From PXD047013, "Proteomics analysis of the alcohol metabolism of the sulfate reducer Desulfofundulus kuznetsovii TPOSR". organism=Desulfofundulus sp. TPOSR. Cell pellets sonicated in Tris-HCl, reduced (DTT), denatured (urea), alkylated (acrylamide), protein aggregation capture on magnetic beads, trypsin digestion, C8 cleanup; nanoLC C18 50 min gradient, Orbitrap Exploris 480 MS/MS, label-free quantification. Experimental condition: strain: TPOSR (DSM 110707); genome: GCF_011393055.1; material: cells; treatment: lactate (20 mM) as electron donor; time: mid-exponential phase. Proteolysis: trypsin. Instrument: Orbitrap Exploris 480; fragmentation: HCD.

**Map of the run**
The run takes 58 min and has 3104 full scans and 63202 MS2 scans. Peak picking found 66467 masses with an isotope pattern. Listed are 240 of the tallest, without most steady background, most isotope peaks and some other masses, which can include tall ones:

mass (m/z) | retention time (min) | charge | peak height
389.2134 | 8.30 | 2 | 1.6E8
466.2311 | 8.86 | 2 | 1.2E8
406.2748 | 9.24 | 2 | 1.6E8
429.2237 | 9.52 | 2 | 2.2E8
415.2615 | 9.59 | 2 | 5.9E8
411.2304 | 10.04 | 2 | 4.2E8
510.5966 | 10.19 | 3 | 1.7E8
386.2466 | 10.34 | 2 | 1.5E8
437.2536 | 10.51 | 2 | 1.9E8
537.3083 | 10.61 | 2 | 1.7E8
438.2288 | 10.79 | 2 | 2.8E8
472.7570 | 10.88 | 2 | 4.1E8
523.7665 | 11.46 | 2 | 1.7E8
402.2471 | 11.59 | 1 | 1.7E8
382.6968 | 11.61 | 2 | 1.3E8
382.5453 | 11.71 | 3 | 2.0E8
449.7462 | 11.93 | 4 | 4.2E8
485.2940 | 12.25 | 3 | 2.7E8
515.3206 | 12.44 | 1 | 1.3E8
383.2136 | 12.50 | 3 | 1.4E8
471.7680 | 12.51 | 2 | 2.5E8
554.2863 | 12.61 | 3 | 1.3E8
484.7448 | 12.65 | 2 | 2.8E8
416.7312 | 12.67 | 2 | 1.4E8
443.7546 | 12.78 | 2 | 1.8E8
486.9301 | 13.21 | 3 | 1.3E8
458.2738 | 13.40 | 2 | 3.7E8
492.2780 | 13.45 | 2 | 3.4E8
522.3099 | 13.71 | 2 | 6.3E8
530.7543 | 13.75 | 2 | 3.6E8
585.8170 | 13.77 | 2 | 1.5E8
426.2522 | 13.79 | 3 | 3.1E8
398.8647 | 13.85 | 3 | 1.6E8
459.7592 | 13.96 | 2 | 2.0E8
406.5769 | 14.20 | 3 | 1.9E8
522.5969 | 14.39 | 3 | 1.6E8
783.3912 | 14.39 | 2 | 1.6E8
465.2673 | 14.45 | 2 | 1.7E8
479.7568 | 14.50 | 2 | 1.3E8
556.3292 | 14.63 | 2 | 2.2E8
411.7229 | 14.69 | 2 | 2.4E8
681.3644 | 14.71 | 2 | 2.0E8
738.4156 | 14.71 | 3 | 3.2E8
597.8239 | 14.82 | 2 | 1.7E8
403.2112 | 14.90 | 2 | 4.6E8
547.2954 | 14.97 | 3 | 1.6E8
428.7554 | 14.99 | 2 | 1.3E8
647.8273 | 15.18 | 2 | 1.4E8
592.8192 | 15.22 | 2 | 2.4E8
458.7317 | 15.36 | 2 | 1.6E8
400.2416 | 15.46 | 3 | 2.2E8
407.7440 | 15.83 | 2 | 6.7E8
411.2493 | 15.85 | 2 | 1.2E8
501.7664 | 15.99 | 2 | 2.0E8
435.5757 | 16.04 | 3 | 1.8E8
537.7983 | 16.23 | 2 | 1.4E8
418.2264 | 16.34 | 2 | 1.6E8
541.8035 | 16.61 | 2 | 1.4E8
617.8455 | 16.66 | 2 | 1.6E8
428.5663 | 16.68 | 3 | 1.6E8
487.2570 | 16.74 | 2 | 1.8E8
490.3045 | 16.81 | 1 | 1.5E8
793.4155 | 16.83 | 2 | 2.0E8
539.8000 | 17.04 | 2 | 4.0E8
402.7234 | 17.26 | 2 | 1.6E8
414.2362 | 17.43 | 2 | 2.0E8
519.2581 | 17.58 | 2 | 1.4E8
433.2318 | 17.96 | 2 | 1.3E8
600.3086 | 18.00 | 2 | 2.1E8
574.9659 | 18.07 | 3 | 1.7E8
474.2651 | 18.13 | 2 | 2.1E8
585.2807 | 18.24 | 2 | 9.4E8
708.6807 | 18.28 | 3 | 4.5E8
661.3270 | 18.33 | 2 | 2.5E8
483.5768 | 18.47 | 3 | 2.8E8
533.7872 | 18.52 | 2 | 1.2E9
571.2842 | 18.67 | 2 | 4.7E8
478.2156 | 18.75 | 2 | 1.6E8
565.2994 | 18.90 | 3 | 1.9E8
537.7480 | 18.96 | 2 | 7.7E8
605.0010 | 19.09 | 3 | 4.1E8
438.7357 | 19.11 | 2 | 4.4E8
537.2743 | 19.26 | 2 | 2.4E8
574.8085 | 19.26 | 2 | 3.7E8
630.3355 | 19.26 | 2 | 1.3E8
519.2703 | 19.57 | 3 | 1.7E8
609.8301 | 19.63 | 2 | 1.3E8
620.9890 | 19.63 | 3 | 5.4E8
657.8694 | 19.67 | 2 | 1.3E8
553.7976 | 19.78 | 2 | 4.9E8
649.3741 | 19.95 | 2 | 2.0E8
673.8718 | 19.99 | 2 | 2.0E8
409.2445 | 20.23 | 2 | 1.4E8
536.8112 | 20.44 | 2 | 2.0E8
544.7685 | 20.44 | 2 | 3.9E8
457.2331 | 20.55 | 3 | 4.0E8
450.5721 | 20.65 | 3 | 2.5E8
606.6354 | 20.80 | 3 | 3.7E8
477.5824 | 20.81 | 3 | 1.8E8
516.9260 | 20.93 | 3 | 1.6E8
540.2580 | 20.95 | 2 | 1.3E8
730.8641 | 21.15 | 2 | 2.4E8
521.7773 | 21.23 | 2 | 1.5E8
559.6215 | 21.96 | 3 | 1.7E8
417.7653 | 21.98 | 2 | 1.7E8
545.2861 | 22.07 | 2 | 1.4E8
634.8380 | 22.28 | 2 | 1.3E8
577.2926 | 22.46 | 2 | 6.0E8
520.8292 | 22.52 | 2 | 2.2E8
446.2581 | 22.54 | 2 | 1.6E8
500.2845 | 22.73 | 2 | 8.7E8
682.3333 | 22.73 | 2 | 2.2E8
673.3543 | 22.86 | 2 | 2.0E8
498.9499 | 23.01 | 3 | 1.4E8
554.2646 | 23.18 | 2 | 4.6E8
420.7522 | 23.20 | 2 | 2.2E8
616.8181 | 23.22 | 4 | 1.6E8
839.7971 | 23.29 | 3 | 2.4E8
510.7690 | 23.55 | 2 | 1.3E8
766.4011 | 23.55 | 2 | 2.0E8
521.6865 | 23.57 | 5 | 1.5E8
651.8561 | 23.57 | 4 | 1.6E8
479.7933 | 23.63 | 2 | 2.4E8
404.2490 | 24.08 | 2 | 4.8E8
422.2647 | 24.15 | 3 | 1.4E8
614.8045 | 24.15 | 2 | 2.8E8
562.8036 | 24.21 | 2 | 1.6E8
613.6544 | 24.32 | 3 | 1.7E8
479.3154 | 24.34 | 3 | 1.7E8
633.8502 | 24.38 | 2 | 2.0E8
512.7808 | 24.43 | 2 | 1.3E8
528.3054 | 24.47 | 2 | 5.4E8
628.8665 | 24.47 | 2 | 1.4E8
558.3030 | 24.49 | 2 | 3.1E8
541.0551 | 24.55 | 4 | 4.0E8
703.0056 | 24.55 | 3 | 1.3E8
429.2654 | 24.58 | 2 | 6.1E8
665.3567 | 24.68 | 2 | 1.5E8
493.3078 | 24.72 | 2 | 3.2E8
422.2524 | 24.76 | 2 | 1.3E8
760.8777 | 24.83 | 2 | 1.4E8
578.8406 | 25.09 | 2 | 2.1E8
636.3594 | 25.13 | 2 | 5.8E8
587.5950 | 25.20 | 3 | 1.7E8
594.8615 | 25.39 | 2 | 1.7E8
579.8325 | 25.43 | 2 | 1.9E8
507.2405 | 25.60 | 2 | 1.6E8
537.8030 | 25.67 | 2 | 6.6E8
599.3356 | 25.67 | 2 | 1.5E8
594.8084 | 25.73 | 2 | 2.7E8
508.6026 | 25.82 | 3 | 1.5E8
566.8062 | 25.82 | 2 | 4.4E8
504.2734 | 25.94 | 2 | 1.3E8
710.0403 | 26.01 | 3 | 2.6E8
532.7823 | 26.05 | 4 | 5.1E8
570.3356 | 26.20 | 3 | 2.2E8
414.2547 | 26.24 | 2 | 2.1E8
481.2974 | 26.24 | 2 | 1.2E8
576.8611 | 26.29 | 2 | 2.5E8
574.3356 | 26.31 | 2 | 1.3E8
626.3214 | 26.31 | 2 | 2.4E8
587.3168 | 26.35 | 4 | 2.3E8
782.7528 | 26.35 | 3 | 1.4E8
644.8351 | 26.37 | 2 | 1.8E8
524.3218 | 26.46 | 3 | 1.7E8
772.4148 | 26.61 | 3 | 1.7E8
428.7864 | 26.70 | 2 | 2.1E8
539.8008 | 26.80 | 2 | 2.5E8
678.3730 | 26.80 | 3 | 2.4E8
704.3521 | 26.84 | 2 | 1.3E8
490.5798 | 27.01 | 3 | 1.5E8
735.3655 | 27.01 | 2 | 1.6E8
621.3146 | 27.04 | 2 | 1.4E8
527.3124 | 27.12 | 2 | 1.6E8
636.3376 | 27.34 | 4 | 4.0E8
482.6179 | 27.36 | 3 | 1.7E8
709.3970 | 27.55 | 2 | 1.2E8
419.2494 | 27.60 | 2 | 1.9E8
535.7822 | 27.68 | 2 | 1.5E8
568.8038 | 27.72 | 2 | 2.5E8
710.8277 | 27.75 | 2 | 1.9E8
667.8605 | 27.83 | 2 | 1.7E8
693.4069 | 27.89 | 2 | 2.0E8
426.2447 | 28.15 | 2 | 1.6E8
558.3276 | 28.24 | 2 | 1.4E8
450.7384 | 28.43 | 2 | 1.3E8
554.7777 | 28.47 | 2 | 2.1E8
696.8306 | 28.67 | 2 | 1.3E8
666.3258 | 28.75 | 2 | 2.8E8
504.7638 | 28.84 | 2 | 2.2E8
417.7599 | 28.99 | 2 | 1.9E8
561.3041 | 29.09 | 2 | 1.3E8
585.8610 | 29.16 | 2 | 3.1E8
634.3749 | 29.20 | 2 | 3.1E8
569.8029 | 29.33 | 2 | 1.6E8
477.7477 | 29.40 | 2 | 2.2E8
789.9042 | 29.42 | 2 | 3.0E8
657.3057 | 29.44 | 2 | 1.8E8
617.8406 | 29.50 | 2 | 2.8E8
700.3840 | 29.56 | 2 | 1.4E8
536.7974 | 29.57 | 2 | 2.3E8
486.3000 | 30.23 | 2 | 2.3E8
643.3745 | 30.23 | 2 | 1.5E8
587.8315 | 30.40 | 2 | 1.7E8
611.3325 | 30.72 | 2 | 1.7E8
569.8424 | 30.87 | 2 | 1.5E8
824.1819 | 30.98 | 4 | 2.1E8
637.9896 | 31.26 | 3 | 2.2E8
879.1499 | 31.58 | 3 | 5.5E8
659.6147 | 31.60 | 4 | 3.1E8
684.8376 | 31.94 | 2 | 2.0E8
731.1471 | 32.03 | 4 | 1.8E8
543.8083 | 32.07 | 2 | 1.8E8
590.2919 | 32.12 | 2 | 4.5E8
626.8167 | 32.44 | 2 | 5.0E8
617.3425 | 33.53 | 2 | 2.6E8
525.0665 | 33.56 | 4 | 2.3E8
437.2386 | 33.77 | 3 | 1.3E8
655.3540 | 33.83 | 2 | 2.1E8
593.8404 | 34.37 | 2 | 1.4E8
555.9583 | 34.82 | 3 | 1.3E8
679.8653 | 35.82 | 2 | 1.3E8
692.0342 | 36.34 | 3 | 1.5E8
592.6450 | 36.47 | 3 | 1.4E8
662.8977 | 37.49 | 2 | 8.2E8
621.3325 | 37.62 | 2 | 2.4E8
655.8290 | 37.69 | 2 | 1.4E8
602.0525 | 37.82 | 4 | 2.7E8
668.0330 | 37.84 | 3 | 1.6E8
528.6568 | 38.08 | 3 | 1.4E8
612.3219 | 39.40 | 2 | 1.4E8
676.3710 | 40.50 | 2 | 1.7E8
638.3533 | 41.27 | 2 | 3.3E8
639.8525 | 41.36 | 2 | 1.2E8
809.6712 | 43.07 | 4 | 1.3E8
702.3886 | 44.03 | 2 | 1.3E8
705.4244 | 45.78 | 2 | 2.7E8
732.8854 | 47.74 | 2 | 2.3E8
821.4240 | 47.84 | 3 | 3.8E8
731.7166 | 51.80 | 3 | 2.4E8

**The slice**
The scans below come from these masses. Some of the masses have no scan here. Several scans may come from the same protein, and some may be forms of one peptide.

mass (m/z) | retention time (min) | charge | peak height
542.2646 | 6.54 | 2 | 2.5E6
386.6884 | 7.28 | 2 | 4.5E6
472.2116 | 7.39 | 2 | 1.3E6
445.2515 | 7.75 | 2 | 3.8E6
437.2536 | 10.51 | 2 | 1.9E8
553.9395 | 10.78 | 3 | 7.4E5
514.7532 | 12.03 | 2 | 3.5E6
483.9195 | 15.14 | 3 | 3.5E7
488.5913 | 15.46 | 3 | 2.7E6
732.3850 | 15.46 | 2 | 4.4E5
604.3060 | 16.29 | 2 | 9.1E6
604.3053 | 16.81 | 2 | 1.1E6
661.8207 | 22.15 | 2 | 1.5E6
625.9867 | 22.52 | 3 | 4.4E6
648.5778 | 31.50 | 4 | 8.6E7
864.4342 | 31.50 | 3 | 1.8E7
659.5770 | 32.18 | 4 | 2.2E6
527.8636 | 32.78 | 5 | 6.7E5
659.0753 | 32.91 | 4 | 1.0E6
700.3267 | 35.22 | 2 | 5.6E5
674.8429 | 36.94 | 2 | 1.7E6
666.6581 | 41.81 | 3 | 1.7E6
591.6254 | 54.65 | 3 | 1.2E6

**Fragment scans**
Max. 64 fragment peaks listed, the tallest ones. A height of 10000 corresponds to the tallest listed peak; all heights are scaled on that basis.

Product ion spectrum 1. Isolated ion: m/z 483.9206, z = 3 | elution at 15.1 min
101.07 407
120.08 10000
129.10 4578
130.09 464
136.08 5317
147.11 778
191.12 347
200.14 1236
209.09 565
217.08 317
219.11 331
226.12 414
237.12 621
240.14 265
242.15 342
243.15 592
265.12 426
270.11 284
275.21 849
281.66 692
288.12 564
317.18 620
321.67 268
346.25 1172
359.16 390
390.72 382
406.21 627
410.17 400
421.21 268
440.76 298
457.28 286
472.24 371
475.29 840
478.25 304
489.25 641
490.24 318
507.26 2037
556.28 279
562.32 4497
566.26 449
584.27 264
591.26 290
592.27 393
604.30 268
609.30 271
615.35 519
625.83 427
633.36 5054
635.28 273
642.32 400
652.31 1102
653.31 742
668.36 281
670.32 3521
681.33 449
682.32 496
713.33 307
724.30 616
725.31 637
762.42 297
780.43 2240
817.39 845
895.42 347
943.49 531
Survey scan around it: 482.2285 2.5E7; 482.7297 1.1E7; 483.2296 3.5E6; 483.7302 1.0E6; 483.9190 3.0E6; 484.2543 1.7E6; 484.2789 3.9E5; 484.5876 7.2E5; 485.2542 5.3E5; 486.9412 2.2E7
ID: NKYTYFASEAKK
How sure: almost certain, 99%
Interpreted peaks: F immonium at 120.08; y1-H2O at 129.10; y1-NH3 at 130.09; Y immonium at 136.08; y1 at 147.11; internal-FA-CO at 191.12; internal-AK at 200.14; internal-SE at 217.08; internal-FA at 219.11; b2-NH3 at 226.12; internal-YT-CO at 237.12; b2 at 243.15; internal-YT at 265.12; internal-ASE-H2O at 270.11; y2 at 275.21; y5++ at 281.66; internal-ASE at 288.12; y6++ at 317.18; y3 at 346.25; internal-ASEA at 359.16; y7++ at 390.72; b3 at 406.21; y4-H2O at 457.28; y4 at 475.29; b4-H2O at 489.25; b4-NH3 at 490.24; b4 at 507.26; internal-KYTY at 556.28; y5 at 562.32; y10++ at 604.30; y6-H2O at 615.35; y6 at 633.36; a5 at 642.32; y11++ at 668.36; b5 at 670.32; y7-H2O at 762.42; y7 at 780.43; b6 at 817.39; y8 at 943.49

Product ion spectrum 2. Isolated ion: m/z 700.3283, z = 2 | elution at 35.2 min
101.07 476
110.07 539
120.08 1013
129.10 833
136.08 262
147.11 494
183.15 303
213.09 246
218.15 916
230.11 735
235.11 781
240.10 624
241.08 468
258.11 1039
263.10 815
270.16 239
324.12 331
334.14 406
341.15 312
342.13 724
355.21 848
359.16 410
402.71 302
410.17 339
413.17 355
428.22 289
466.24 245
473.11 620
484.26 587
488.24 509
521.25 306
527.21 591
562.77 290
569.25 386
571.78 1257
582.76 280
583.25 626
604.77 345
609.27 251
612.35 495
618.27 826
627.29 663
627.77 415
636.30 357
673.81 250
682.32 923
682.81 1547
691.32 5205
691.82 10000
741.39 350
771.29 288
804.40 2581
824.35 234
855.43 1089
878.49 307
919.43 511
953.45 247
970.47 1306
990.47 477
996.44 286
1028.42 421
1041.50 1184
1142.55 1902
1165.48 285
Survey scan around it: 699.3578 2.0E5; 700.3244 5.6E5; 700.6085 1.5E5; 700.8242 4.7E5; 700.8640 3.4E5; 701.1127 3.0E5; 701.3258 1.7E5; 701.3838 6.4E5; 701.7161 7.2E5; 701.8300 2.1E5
ID: QETADNEKEHAK
How sure: almost certain, 99%
Interpreted peaks: a1 at 101.07; H immonium at 110.07; y1-H2O at 129.10; y1 at 147.11; y2 at 218.15; a2 at 230.11; b2-H2O at 240.10; b2-NH3 at 241.08; b2 at 258.11; b3-H2O at 341.15; b3-NH3 at 342.13; y3 at 355.21; b3 at 359.16; b4-NH3 at 413.17; y7++ at 428.22; y4-H2O at 466.24; y4 at 484.26; y9++ at 521.25; b5-H2O at 527.21; y10-H2O++ at 562.77; y10++ at 571.78; b10-H2O++ at 582.76; b10-NH3++ at 583.25; y5 at 612.35; b11-H2O++ at 618.27; y11-H2O++ at 627.29; y11++ at 636.30; precursor-H2O++ at 691.32; precursor-NH3++ at 691.82; y6 at 741.39; b7-NH3 at 771.29; y7 at 855.43; y8-NH3 at 953.45; y8 at 970.47; b9-NH3 at 1028.42; y9 at 1041.50; y10 at 1142.55; b10-NH3 at 1165.48

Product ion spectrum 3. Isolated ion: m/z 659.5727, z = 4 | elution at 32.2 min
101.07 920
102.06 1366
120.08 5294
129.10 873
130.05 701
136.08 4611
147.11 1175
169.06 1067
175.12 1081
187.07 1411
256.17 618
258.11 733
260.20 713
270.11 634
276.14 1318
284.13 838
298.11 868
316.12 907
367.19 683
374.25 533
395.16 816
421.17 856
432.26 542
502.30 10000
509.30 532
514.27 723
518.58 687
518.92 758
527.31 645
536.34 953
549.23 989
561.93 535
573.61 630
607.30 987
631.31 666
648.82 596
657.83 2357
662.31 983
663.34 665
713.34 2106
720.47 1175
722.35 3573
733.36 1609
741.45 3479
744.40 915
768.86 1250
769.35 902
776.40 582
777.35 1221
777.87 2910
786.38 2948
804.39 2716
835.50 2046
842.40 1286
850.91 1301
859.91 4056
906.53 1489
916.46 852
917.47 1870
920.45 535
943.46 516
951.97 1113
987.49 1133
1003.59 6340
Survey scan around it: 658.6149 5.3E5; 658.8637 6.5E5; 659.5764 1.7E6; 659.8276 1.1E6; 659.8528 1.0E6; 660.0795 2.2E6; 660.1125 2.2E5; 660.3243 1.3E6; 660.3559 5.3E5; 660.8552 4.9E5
ID: AGYEQIAAIFQETADNEKEH(+15.99)AKR
How sure: highly likely, 90%
Interpreted peaks: a2 at 101.07; E immonium at 102.06; F immonium at 120.08; Y immonium at 136.08; y1 at 175.12; internal-AD at 187.07; internal-IAA at 256.17; internal-EQ at 258.11; internal-FQ at 276.14; y3 at 374.25; b4 at 421.17; y4-H2O at 509.30; y8++ at 514.27; y4 at 527.31; b5 at 549.23; y14+++ at 573.61; y10++ at 607.30; y11-H2O++ at 648.82; y11++ at 657.83; b6 at 662.31; y12-H2O++ at 713.34; y12++ at 722.35; b7 at 733.36; a8 at 776.40; y13-NH3++ at 777.87; y13++ at 786.38; b8 at 804.39; y14-H2O++ at 850.91; y14++ at 859.91; y15++ at 916.46; b9 at 917.47; y16-NH3++ at 943.46; y16++ at 951.97; y17++ at 987.49

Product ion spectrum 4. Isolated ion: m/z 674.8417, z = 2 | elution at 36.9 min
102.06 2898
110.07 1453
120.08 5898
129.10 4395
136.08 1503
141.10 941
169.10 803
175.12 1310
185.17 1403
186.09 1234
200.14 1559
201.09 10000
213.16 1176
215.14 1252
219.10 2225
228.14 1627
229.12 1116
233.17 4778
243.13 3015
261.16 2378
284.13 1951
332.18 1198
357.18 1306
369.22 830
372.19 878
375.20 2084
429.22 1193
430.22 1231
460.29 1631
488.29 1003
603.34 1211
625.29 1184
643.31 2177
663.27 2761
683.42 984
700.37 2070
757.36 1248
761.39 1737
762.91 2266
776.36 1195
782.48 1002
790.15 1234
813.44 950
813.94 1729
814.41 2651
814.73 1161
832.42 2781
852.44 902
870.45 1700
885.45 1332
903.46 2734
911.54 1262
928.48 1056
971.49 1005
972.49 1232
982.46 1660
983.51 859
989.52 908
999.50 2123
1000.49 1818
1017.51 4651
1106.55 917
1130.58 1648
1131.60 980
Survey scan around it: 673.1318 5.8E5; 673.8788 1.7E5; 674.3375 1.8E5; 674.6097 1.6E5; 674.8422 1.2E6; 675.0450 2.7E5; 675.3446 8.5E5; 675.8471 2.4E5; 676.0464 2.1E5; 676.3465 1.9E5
ID: FLGGIGDTAANLEA
How sure: almost certain, 99%
Interpreted peaks: E immonium at 102.06; F immonium at 120.08; internal-AN at 186.09; internal-NL-CO at 200.14; y2-H2O at 201.09; internal-LE-CO at 215.14; y2 at 219.10; internal-NL at 228.14; a2 at 233.17; internal-LE at 243.13; b2 at 261.16; y3 at 332.18; internal-NLE at 357.18; b4 at 375.20; a5 at 460.29; b5 at 488.29; b8 at 761.39; b9-H2O at 814.41; b9 at 832.42; b10-H2O at 885.45; b10 at 903.46; a11 at 989.52; b11-H2O at 999.50; b11-NH3 at 1000.49; b11 at 1017.51; b12 at 1130.58

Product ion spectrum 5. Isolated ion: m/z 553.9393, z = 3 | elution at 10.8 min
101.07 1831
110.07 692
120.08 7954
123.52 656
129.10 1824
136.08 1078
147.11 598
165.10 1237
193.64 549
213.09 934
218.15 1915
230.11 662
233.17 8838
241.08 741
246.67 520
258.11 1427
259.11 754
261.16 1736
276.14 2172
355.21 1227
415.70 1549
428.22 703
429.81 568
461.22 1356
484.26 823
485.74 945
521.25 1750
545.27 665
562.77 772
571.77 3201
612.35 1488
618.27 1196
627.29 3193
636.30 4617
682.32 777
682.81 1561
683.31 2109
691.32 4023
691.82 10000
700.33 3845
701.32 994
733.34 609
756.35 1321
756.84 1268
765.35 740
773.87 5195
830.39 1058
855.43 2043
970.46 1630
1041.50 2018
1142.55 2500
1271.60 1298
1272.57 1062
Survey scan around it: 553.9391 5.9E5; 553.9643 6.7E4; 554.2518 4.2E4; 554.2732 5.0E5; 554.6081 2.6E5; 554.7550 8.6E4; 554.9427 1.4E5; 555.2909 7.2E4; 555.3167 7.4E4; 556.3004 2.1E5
Relative to scan 2, the neutral mass is about 260.15 Da heavier. Recurring here: scan 2's y7, y7++, y8, y9, y9++, y10, y10++ and y11++.
ID: IFQETADNEKEHAK
How sure: almost certain, 99%
Interpreted peaks: Q immonium at 101.07; H immonium at 110.07; F immonium at 120.08; y1-H2O at 129.10; y1 at 147.11; y2 at 218.15; internal-QE-CO at 230.11; a2 at 233.17; internal-QE at 258.11; b2 at 261.16; internal-FQ at 276.14; y3 at 355.21; y7++ at 428.22; y4 at 484.26; y8++ at 485.74; y9++ at 521.25; y10-H2O++ at 562.77; y10++ at 571.77; y5 at 612.35; y11-H2O++ at 627.29; y11++ at 636.30; y12-H2O++ at 691.32; y12-NH3++ at 691.82; y12++ at 700.33; y13-NH3++ at 765.35; y13++ at 773.87; y7 at 855.43; y8 at 970.46; y9 at 1041.50; y10 at 1142.55; y11 at 1271.60

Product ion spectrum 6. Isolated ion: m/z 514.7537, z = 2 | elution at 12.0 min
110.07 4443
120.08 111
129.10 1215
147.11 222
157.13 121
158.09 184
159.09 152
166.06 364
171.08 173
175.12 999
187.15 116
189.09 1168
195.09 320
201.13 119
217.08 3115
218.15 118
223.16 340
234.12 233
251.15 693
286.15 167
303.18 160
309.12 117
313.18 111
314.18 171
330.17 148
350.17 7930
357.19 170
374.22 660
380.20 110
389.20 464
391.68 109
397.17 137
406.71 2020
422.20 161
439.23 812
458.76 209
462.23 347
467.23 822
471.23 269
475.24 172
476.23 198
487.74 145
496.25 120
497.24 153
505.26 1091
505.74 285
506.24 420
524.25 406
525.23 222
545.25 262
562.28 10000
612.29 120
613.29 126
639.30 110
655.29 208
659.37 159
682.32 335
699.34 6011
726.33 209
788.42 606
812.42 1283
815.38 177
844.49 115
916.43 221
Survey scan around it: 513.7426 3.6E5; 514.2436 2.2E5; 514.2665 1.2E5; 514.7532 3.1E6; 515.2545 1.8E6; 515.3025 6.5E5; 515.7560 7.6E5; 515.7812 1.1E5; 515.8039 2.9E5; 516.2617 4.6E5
ID: SEIHGMAQR
How sure: almost certain, 99%
Interpreted peaks: H immonium at 110.07; y1-NH3 at 158.09; y1 at 175.12; a2 at 189.09; internal-HG at 195.09; b2 at 217.08; internal-IH-CO at 223.16; internal-IH at 251.15; y2-NH3 at 286.15; y2 at 303.18; b3 at 330.17; y6++ at 350.17; y3-NH3 at 357.19; y3 at 374.22; internal-EIH at 380.20; internal-HGMA at 397.17; y7++ at 406.71; a4 at 439.23; y8-H2O++ at 462.23; b4 at 467.23; y8++ at 471.23; a5 at 496.25; y4 at 505.26; precursor-NH3++ at 506.24; b5 at 524.25; y5-NH3 at 545.25; y5 at 562.28; b6 at 655.29; y6-NH3 at 682.32; y6 at 699.34; b7 at 726.33; y7 at 812.42

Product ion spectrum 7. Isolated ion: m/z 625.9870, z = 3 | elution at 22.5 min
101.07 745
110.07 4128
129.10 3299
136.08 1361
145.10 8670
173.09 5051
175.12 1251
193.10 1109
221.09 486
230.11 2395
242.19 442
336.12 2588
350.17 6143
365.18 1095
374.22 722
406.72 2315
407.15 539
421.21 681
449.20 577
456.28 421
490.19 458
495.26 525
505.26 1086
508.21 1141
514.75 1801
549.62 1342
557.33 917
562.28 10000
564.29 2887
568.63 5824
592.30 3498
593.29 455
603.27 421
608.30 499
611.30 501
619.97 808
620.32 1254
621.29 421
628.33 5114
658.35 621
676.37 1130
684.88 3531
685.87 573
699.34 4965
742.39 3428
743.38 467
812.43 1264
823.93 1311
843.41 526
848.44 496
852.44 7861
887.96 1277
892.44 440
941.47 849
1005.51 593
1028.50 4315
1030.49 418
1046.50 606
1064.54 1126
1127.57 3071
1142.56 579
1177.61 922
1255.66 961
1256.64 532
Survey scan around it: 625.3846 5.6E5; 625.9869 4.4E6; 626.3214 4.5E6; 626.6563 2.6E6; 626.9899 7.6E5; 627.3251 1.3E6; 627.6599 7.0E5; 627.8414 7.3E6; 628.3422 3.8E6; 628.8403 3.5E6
ID: no peptide assigned

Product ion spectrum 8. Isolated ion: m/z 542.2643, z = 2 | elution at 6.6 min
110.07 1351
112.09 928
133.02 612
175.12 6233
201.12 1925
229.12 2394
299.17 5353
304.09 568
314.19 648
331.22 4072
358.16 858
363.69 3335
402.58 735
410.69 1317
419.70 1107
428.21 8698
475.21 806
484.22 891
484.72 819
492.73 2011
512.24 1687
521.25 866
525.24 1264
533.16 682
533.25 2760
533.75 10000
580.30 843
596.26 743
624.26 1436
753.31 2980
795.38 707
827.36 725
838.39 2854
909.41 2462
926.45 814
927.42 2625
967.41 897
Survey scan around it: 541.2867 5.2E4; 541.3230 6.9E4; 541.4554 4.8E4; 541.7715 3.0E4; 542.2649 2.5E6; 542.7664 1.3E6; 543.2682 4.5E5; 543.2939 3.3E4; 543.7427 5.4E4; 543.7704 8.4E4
ID: VEEEHERR
How sure: almost certain, 99%
Interpreted peaks: H immonium at 110.07; R-NH3 immonium at 112.09; y1 at 175.12; a2 at 201.12; b2 at 229.12; y4++ at 299.17; y2-NH3 at 314.19; y2 at 331.22; b3 at 358.16; y5++ at 363.69; y6-NH3++ at 419.70; y6++ at 428.21; y7-NH3++ at 484.22; y7++ at 492.73; precursor-H2O++ at 533.25; precursor-NH3++ at 533.75; y4-NH3 at 580.30; b5 at 624.26; b6 at 753.31; y6-NH3 at 838.39; b7 at 909.41; y7-NH3 at 967.41

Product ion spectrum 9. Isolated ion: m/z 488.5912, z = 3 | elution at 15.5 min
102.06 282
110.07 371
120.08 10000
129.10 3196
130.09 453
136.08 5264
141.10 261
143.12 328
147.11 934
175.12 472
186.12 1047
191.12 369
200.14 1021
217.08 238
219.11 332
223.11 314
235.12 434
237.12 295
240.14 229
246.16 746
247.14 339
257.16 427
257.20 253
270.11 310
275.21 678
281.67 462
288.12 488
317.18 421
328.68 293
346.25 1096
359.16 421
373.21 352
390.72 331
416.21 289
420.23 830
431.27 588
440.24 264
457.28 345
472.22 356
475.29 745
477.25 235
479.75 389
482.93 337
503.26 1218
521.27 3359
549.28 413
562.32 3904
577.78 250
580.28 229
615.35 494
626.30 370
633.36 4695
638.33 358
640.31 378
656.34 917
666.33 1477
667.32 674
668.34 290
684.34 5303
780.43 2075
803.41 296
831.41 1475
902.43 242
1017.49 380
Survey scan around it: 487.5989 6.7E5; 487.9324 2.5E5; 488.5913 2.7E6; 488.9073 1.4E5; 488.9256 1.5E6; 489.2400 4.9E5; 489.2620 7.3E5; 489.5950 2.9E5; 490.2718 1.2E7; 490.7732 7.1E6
Compared with scan 1, the neutral mass is about 14.01 Da heavier. The peaks in common include that scan's y3, y4, y5, y5++, y6, y6++, y7 and y7++. Shifted by that mass: scan 1's b2 to 257.16, b3 to 420.23, b4 to 521.27, b5 to 684.34, b6 to 831.41.
ID: NK(+14.02)YTYFASEAKK
How sure: highly likely, 90%
Interpreted peaks: E immonium at 102.06; F immonium at 120.08; y1-H2O at 129.10; y1-NH3 at 130.09; Y immonium at 136.08; y1 at 147.11; internal-FA-CO at 191.12; internal-AK at 200.14; internal-SE at 217.08; internal-FA at 219.11; b2-NH3 at 240.14; b2 at 257.16; y2-H2O at 257.20; internal-ASE-H2O at 270.11; y2 at 275.21; y5++ at 281.67; internal-ASE at 288.12; y6++ at 317.18; y3 at 346.25; internal-ASEA at 359.16; y7++ at 390.72; internal-SEAK at 416.21; b3 at 420.23; y4-H2O at 457.28; y4 at 475.29; b4-H2O at 503.26; b4 at 521.27; y5 at 562.32; y6-H2O at 615.35; y6 at 633.36; a5 at 656.34; b5-H2O at 666.33; b5-NH3 at 667.32; b5 at 684.34; y7 at 780.43; a6 at 803.41; b6 at 831.41

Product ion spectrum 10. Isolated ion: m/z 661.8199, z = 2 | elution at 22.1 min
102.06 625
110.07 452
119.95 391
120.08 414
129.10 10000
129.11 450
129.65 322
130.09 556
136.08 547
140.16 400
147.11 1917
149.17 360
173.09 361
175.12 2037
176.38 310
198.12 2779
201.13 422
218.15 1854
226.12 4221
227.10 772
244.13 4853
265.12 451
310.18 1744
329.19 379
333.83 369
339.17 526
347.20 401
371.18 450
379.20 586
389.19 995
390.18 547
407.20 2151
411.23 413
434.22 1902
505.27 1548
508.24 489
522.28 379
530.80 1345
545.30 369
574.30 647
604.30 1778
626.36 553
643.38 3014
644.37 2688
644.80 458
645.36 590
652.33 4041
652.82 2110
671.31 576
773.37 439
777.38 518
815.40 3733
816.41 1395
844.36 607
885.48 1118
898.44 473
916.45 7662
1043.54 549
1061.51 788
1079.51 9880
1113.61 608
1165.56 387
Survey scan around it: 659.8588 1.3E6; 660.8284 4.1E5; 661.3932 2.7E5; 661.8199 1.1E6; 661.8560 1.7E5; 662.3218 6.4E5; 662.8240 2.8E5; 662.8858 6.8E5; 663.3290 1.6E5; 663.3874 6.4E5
ID: N(+0.98)KYTYFASEAK
How sure: almost certain, 98%
Interpreted peaks: E immonium at 102.06; F immonium at 120.08; y1-H2O at 129.10; y1-NH3 at 130.09; Y immonium at 136.08; y1 at 147.11; y2-NH3 at 201.13; y2 at 218.15; b2-H2O at 226.12; b2-NH3 at 227.10; b2 at 244.13; internal-YT at 265.12; y3 at 347.20; a3 at 379.20; b3-H2O at 389.19; b3 at 407.20; y4 at 434.22; y5 at 505.27; b4 at 508.24; y10++ at 604.30; y6 at 652.33; precursor-H2O++ at 652.82; b5 at 671.31; y7 at 815.40; y8-H2O at 898.44; y8 at 916.45; y9-H2O at 1061.51; y9 at 1079.51

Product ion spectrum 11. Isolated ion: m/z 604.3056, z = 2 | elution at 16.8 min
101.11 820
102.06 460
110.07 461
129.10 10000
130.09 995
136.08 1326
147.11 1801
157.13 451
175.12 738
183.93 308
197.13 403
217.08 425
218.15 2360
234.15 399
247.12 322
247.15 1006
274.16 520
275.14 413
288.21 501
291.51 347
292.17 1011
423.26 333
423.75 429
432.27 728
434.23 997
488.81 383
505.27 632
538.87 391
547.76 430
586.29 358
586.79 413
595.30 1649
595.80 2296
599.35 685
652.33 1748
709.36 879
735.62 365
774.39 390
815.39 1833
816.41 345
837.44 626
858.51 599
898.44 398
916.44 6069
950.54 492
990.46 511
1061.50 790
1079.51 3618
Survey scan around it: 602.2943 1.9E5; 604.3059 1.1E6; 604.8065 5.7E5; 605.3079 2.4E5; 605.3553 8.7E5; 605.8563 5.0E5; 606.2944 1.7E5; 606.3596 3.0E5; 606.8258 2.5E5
Relative to scan 10, the neutral mass is about 115.03 Da lighter. The peaks in common include that scan's y1, y2, y4, y5, y6, y8 and y9. Moved by the same mass: that scan's b3 to 292.17 (b2 here).
ID: KYTYFASEAK
How sure: almost certain, 99%
Interpreted peaks: a1 at 101.11; E immonium at 102.06; y1-H2O at 129.10; y1-NH3 at 130.09; Y immonium at 136.08; y1 at 147.11; internal-SE at 217.08; y2 at 218.15; b2-H2O at 274.16; b2-NH3 at 275.14; b2 at 292.17; y4 at 434.23; y5 at 505.27; precursor-H2O++ at 595.30; precursor-H2O++ isotope at 595.80; y6 at 652.33; b6 at 774.39; y8-H2O at 898.44; y8 at 916.44; b8 at 990.46; b9 at 1061.50; y9 at 1079.51

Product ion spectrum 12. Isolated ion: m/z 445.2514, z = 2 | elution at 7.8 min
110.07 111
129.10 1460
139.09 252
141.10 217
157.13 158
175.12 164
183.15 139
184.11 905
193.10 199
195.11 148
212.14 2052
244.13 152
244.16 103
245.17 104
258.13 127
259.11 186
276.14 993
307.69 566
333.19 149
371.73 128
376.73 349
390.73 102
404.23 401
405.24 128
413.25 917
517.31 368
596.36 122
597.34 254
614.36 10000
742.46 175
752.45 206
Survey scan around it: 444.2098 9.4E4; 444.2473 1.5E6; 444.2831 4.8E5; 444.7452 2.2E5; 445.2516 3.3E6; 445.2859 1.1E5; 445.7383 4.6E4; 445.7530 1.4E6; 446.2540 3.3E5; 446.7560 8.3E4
ID: M(+15.99)KPLAGSR(+14.02)
How sure: about even, 45%
Interpreted peaks: b2-CH4SO at 212.14; b2-H2O at 258.13; b2-NH3 at 259.11; b2 at 276.14; y6++ at 307.69; y3 at 333.19; y7++ at 371.73; y4 at 404.23; precursor-CH4SO++ at 413.25; y5 at 517.31; y6-H2O at 596.36; y6-NH3 at 597.34; y6 at 614.36; y7 at 742.46

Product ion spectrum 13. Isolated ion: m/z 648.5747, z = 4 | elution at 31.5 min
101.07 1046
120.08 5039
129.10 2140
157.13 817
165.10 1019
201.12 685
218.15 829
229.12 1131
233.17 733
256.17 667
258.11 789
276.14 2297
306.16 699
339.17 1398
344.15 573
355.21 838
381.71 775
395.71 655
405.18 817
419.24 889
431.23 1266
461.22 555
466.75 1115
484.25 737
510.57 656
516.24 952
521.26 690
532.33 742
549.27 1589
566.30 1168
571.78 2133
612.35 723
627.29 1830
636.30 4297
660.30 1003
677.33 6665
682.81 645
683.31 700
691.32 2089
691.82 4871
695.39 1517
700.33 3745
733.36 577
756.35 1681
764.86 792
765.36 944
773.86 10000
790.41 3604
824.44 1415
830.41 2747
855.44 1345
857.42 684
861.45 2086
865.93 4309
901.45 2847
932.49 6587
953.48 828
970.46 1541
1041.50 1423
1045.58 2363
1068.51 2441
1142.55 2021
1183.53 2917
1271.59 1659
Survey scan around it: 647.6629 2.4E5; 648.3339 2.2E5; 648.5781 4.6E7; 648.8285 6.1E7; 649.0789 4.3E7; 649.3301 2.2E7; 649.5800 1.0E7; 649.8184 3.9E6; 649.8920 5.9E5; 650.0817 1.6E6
Relative to scan 5, the neutral mass is about 931.47 Da heavier. Recurring here: scan 5's y9, y9++, y10, y10++, y11, y11++, y12++ and y13++.
ID: KAGYEQIAAIFQETADNEKEHAK
How sure: almost certain, 99%
Interpreted peaks: Q immonium at 101.07; F immonium at 120.08; y1-H2O at 129.10; y2-NH3 at 201.12; y2 at 218.15; internal-IAA at 256.17; internal-EQ at 258.11; internal-FQ at 276.14; b6++ at 339.17; y3 at 355.21; b7++ at 395.71; internal-FQE at 405.18; b8++ at 431.23; b9++ at 466.75; y4 at 484.25; y13+++ at 516.24; y9++ at 521.26; b5 at 549.27; y10++ at 571.78; y5 at 612.35; y11-H2O++ at 627.29; y11++ at 636.30; b6-NH3 at 660.30; b6 at 677.33; y12-H2O++ at 691.32; y12-NH3++ at 691.82; y12++ at 700.33; y13-H2O++ at 764.86; y13-H2O++ isotope at 765.36; y13++ at 773.86; b7 at 790.41; y14++ at 830.41; y7 at 855.44; b8 at 861.45; y15++ at 865.93; y16++ at 901.45; b9 at 932.49; y8 at 970.46; y9 at 1041.50; b10 at 1045.58; y10 at 1142.55; y11 at 1271.59
Probable co-eluting peptide: IDDEEYLIMR [z=2] - b2 at 229.12; y2 at 306.16; b3 at 344.15; y3 at 419.24; y4 at 532.33; y5 at 695.39; y6 at 824.44; y7 at 953.48; y8 at 1068.51; y9 at 1183.53

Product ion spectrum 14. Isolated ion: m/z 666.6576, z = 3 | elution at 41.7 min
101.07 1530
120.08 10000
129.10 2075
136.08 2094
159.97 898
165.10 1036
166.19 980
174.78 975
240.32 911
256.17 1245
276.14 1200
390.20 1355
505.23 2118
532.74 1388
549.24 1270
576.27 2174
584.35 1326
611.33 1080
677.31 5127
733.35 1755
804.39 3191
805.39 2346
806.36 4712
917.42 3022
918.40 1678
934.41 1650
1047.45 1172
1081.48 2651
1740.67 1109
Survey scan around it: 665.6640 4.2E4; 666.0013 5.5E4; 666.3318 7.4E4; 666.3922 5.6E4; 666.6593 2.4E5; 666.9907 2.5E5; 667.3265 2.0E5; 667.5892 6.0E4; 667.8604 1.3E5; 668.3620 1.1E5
Against scan 3, this peptide measures about 637.31 Da lighter. Shared peaks include scan 3's b5, b7 and b8.
ID: AGYEQIAAIFQETADNEK
How sure: almost certain, 99%
Interpreted peaks: a2 at 101.07; F immonium at 120.08; y1-H2O at 129.10; Y immonium at 136.08; internal-IAA at 256.17; internal-FQ at 276.14; y3 at 390.20; y4 at 505.23; y9-NH3++ at 532.74; b5 at 549.24; y5 at 576.27; y6 at 677.31; b7 at 733.35; b8 at 804.39; y7 at 806.36; y8 at 934.41; y9 at 1081.48

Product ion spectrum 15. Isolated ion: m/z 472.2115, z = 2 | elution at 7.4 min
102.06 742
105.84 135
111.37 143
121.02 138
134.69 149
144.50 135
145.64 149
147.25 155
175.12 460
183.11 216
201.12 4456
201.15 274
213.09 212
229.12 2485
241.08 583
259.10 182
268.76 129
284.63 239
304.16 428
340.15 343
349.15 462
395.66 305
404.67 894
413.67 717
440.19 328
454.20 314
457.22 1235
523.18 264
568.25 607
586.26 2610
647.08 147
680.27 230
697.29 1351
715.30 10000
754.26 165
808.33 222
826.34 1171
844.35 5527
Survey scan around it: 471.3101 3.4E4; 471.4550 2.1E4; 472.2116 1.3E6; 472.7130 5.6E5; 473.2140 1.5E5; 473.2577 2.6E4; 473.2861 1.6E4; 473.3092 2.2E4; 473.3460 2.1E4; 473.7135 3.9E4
ID: VEEEH(+15.99)ER
How sure: highly likely, 90%
Interpreted peaks: E immonium at 102.06; y1 at 175.12; a2 at 201.12; b2 at 229.12; internal-EE-H2O at 241.08; internal-EE at 259.10; y4-H2O++ at 284.63; y2 at 304.16; b3-H2O at 340.15; y5-H2O++ at 349.15; y6-H2O++ at 413.67; y3-NH3 at 440.19; y3 at 457.22; y4-H2O at 568.25; y4 at 586.26; y5-H2O at 697.29; y5 at 715.30; y6-H2O at 826.34; y6 at 844.35

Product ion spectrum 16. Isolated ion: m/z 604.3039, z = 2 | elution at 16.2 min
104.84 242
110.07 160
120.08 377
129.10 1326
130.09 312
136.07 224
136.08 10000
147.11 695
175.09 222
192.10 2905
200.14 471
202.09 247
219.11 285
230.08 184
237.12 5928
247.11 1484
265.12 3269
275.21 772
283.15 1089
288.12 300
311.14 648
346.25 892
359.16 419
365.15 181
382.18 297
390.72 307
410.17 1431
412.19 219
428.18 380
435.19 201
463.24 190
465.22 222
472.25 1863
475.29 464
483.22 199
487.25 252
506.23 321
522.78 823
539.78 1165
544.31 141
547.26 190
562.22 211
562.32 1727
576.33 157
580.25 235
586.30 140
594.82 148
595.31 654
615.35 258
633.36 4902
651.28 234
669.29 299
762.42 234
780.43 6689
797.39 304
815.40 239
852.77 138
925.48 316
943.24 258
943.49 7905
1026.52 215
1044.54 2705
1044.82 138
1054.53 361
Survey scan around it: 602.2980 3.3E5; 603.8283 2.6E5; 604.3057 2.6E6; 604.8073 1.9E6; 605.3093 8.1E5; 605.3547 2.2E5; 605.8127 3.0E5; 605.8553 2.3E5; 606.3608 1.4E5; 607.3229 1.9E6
Against scan 1, the neutral mass is about 242.15 Da lighter. Shared peaks include that scan's y2, y3, y4, y5, y6, y7, y7++ and y8. Moved by the same mass: that scan's b4 to 265.12 (b2 here), b5 to 428.18 (b3 here).
ID: YTYFASEAKK
How sure: almost certain, 99%
Interpreted peaks: F immonium at 120.08; y1-H2O at 129.10; y1-NH3 at 130.09; Y immonium at 136.08; y1 at 147.11; internal-AK at 200.14; internal-FA at 219.11; a2 at 237.12; b2-H2O at 247.11; b2 at 265.12; y2 at 275.21; internal-YF-CO at 283.15; internal-ASE at 288.12; internal-YF at 311.14; y3 at 346.25; internal-ASEA at 359.16; internal-YFA at 382.18; y7++ at 390.72; b3-H2O at 410.17; internal-TYF at 412.19; b3 at 428.18; internal-FASE at 435.19; y8-H2O++ at 463.24; y8++ at 472.25; y4 at 475.29; internal-TYFA at 483.22; y9++ at 522.78; y5-H2O at 544.31; y5 at 562.32; precursor-H2O++ at 595.31; y6-H2O at 615.35; y6 at 633.36; y7-H2O at 762.42; y7 at 780.43; y8-H2O at 925.48; y8 at 943.49; y9-H2O at 1026.52; y9 at 1044.54

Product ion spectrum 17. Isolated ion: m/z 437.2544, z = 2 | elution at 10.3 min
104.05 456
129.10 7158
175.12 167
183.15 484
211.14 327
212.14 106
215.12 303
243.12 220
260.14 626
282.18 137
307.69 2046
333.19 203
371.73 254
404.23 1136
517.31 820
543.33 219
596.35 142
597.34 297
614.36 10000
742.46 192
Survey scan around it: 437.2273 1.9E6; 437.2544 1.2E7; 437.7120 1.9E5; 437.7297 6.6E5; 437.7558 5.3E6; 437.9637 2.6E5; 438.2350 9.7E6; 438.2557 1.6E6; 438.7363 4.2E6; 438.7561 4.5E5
ID: MKPLAGSR(+14.02)
How sure: about even, 45%
Interpreted peaks: M immonium at 104.05; internal-PL-CO at 183.15; internal-PL at 211.14; b2-NH3 at 243.12; b2 at 260.14; internal-PLA at 282.18; y6++ at 307.69; y3 at 333.19; y7++ at 371.73; y4 at 404.23; y5 at 517.31; y6-H2O at 596.35; y6-NH3 at 597.34; y6 at 614.36; y7 at 742.46

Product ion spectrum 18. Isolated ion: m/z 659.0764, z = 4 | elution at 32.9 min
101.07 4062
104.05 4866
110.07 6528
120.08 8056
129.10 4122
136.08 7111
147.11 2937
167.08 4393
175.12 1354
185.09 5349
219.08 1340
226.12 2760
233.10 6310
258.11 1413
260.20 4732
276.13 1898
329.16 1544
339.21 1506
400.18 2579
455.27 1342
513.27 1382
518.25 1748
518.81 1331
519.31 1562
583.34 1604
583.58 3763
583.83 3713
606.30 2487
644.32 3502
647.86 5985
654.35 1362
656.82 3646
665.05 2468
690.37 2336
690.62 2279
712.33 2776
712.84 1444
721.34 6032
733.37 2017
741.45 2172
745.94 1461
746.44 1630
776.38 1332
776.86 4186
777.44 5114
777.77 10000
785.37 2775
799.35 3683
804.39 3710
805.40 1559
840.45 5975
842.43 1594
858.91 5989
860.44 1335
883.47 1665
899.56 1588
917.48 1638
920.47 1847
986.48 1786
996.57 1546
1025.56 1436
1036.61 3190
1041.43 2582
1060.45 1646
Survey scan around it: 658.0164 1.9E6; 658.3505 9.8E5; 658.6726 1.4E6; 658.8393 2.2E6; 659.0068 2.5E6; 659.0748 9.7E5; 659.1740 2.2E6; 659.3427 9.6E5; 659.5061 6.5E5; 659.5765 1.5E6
ID: unknown

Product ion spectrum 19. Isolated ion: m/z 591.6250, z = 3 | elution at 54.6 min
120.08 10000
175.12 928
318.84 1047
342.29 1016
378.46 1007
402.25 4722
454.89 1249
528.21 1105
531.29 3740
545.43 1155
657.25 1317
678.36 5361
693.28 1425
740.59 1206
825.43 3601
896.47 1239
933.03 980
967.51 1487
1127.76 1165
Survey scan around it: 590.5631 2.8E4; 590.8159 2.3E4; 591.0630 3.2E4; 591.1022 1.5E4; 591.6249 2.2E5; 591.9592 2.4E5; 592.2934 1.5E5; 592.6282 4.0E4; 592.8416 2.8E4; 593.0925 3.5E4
ID: EEGFTEIAAFFEGVAR
How sure: almost certain, 99%
Interpreted peaks: F immonium at 120.08; y1 at 175.12; y4 at 402.25; y5 at 531.29; y6 at 678.36; b6 at 693.28; y7 at 825.43; y8 at 896.47; y9 at 967.51

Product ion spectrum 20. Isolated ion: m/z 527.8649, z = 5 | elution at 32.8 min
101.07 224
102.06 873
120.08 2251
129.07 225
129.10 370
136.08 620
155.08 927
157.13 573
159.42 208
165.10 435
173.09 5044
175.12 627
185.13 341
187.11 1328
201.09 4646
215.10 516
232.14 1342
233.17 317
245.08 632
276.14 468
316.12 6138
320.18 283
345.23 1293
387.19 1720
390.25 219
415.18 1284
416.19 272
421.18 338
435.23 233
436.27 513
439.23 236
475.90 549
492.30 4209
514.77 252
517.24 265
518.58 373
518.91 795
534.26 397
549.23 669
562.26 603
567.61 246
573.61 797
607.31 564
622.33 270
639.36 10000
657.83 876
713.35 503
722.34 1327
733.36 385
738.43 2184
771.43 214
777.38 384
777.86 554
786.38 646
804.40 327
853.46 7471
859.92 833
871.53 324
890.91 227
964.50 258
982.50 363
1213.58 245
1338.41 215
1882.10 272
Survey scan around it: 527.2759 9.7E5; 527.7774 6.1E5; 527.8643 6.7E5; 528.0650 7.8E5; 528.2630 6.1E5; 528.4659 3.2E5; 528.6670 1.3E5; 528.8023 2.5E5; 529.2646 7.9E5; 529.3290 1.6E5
ID: AGYEQIAAIFQETADNEKEH(+15.99)AKR
How sure: about even, 50%
Interpreted peaks: a2 at 101.07; E immonium at 102.06; F immonium at 120.08; b2 at 129.07; Y immonium at 136.08; y1 at 175.12; b4 at 421.18; b5 at 549.23; y14+++ at 573.61; y10++ at 607.31; y11++ at 657.83; y12-H2O++ at 713.35; y12++ at 722.34; b7 at 733.36; y13-H2O++ at 777.38; y13-NH3++ at 777.86; y13++ at 786.38; b8 at 804.40; y14++ at 859.92; y10 at 1213.58

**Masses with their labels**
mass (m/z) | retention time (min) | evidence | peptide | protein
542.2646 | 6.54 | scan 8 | VEEEHERR | Rubrerythrin (A0A1M6LTK3)
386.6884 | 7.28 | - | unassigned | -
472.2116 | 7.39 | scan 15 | VEEEH(+15.99)ER | Rubrerythrin (A0A1M6LTK3)
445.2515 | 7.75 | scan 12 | M(+15.99)KPLAGSR(+14.02) (only a guess) | Rubrerythrin (A0A1M6LTK3), if the peptide is right
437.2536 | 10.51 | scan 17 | MKPLAGSR(+14.02) (only a guess) | Rubrerythrin (A0A1M6LTK3), if the peptide is right
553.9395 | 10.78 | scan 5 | IFQETADNEKEHAK | Rubrerythrin (A0A1M6LTK3)
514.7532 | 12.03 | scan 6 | SEIHGMAQR | Indolepyruvate ferredoxin oxidoreductase beta subunit (A0A1M6KAV8)
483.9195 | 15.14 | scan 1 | NKYTYFASEAKK | Rubrerythrin (A0A1M6LTK3)
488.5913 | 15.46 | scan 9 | NK(+14.02)YTYFASEAKK | Rubrerythrin (A0A1M6LTK3)
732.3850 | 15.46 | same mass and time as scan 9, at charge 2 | NK(+14.02)YTYFASEAKK | Rubrerythrin (A0A1M6LTK3)
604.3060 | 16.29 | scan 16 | YTYFASEAKK | Rubrerythrin (A0A1M6LTK3)
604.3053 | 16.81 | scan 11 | KYTYFASEAK | Rubrerythrin (A0A1M6LTK3)
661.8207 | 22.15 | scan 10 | N(+0.98)KYTYFASEAK | Rubrerythrin (A0A1M6LTK3)
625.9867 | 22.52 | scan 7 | unassigned | -
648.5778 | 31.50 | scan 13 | KAGYEQIAAIFQETADNEKEHAK | Rubrerythrin (A0A1M6LTK3)
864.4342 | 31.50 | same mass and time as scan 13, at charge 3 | KAGYEQIAAIFQETADNEKEHAK | Rubrerythrin (A0A1M6LTK3)
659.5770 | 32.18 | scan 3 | AGYEQIAAIFQETADNEKEH(+15.99)AKR | Rubrerythrin (A0A1M6LTK3)
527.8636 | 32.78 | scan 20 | AGYEQIAAIFQETADNEKEH(+15.99)AKR (only a guess) | Rubrerythrin (A0A1M6LTK3), if the peptide is right
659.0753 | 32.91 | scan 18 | unassigned | -
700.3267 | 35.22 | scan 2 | QETADNEKEHAK | Rubrerythrin (A0A1M6LTK3)
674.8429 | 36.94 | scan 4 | FLGGIGDTAANLEA | Rubrerythrin (A0A1M6LTK3)
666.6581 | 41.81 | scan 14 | AGYEQIAAIFQETADNEK | Rubrerythrin (A0A1M6LTK3)
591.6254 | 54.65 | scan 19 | EEGFTEIAAFFEGVAR | Rubrerythrin (A0A1M6LTK3)

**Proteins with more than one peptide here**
- Scans 1, 2, 3, 4, 5, 8, 9, 10, 11, 13, 14, 15, 16 and 19: 13 peptides of Rubrerythrin (SAMN02745219_03239, A0A1M6LTK3, Desulfofundulus thermosubterraneus). These scans cover residues 25-59, 63-76 and 98-121 of its 178 residues. Scans 12, 17 and 20 may belong here too.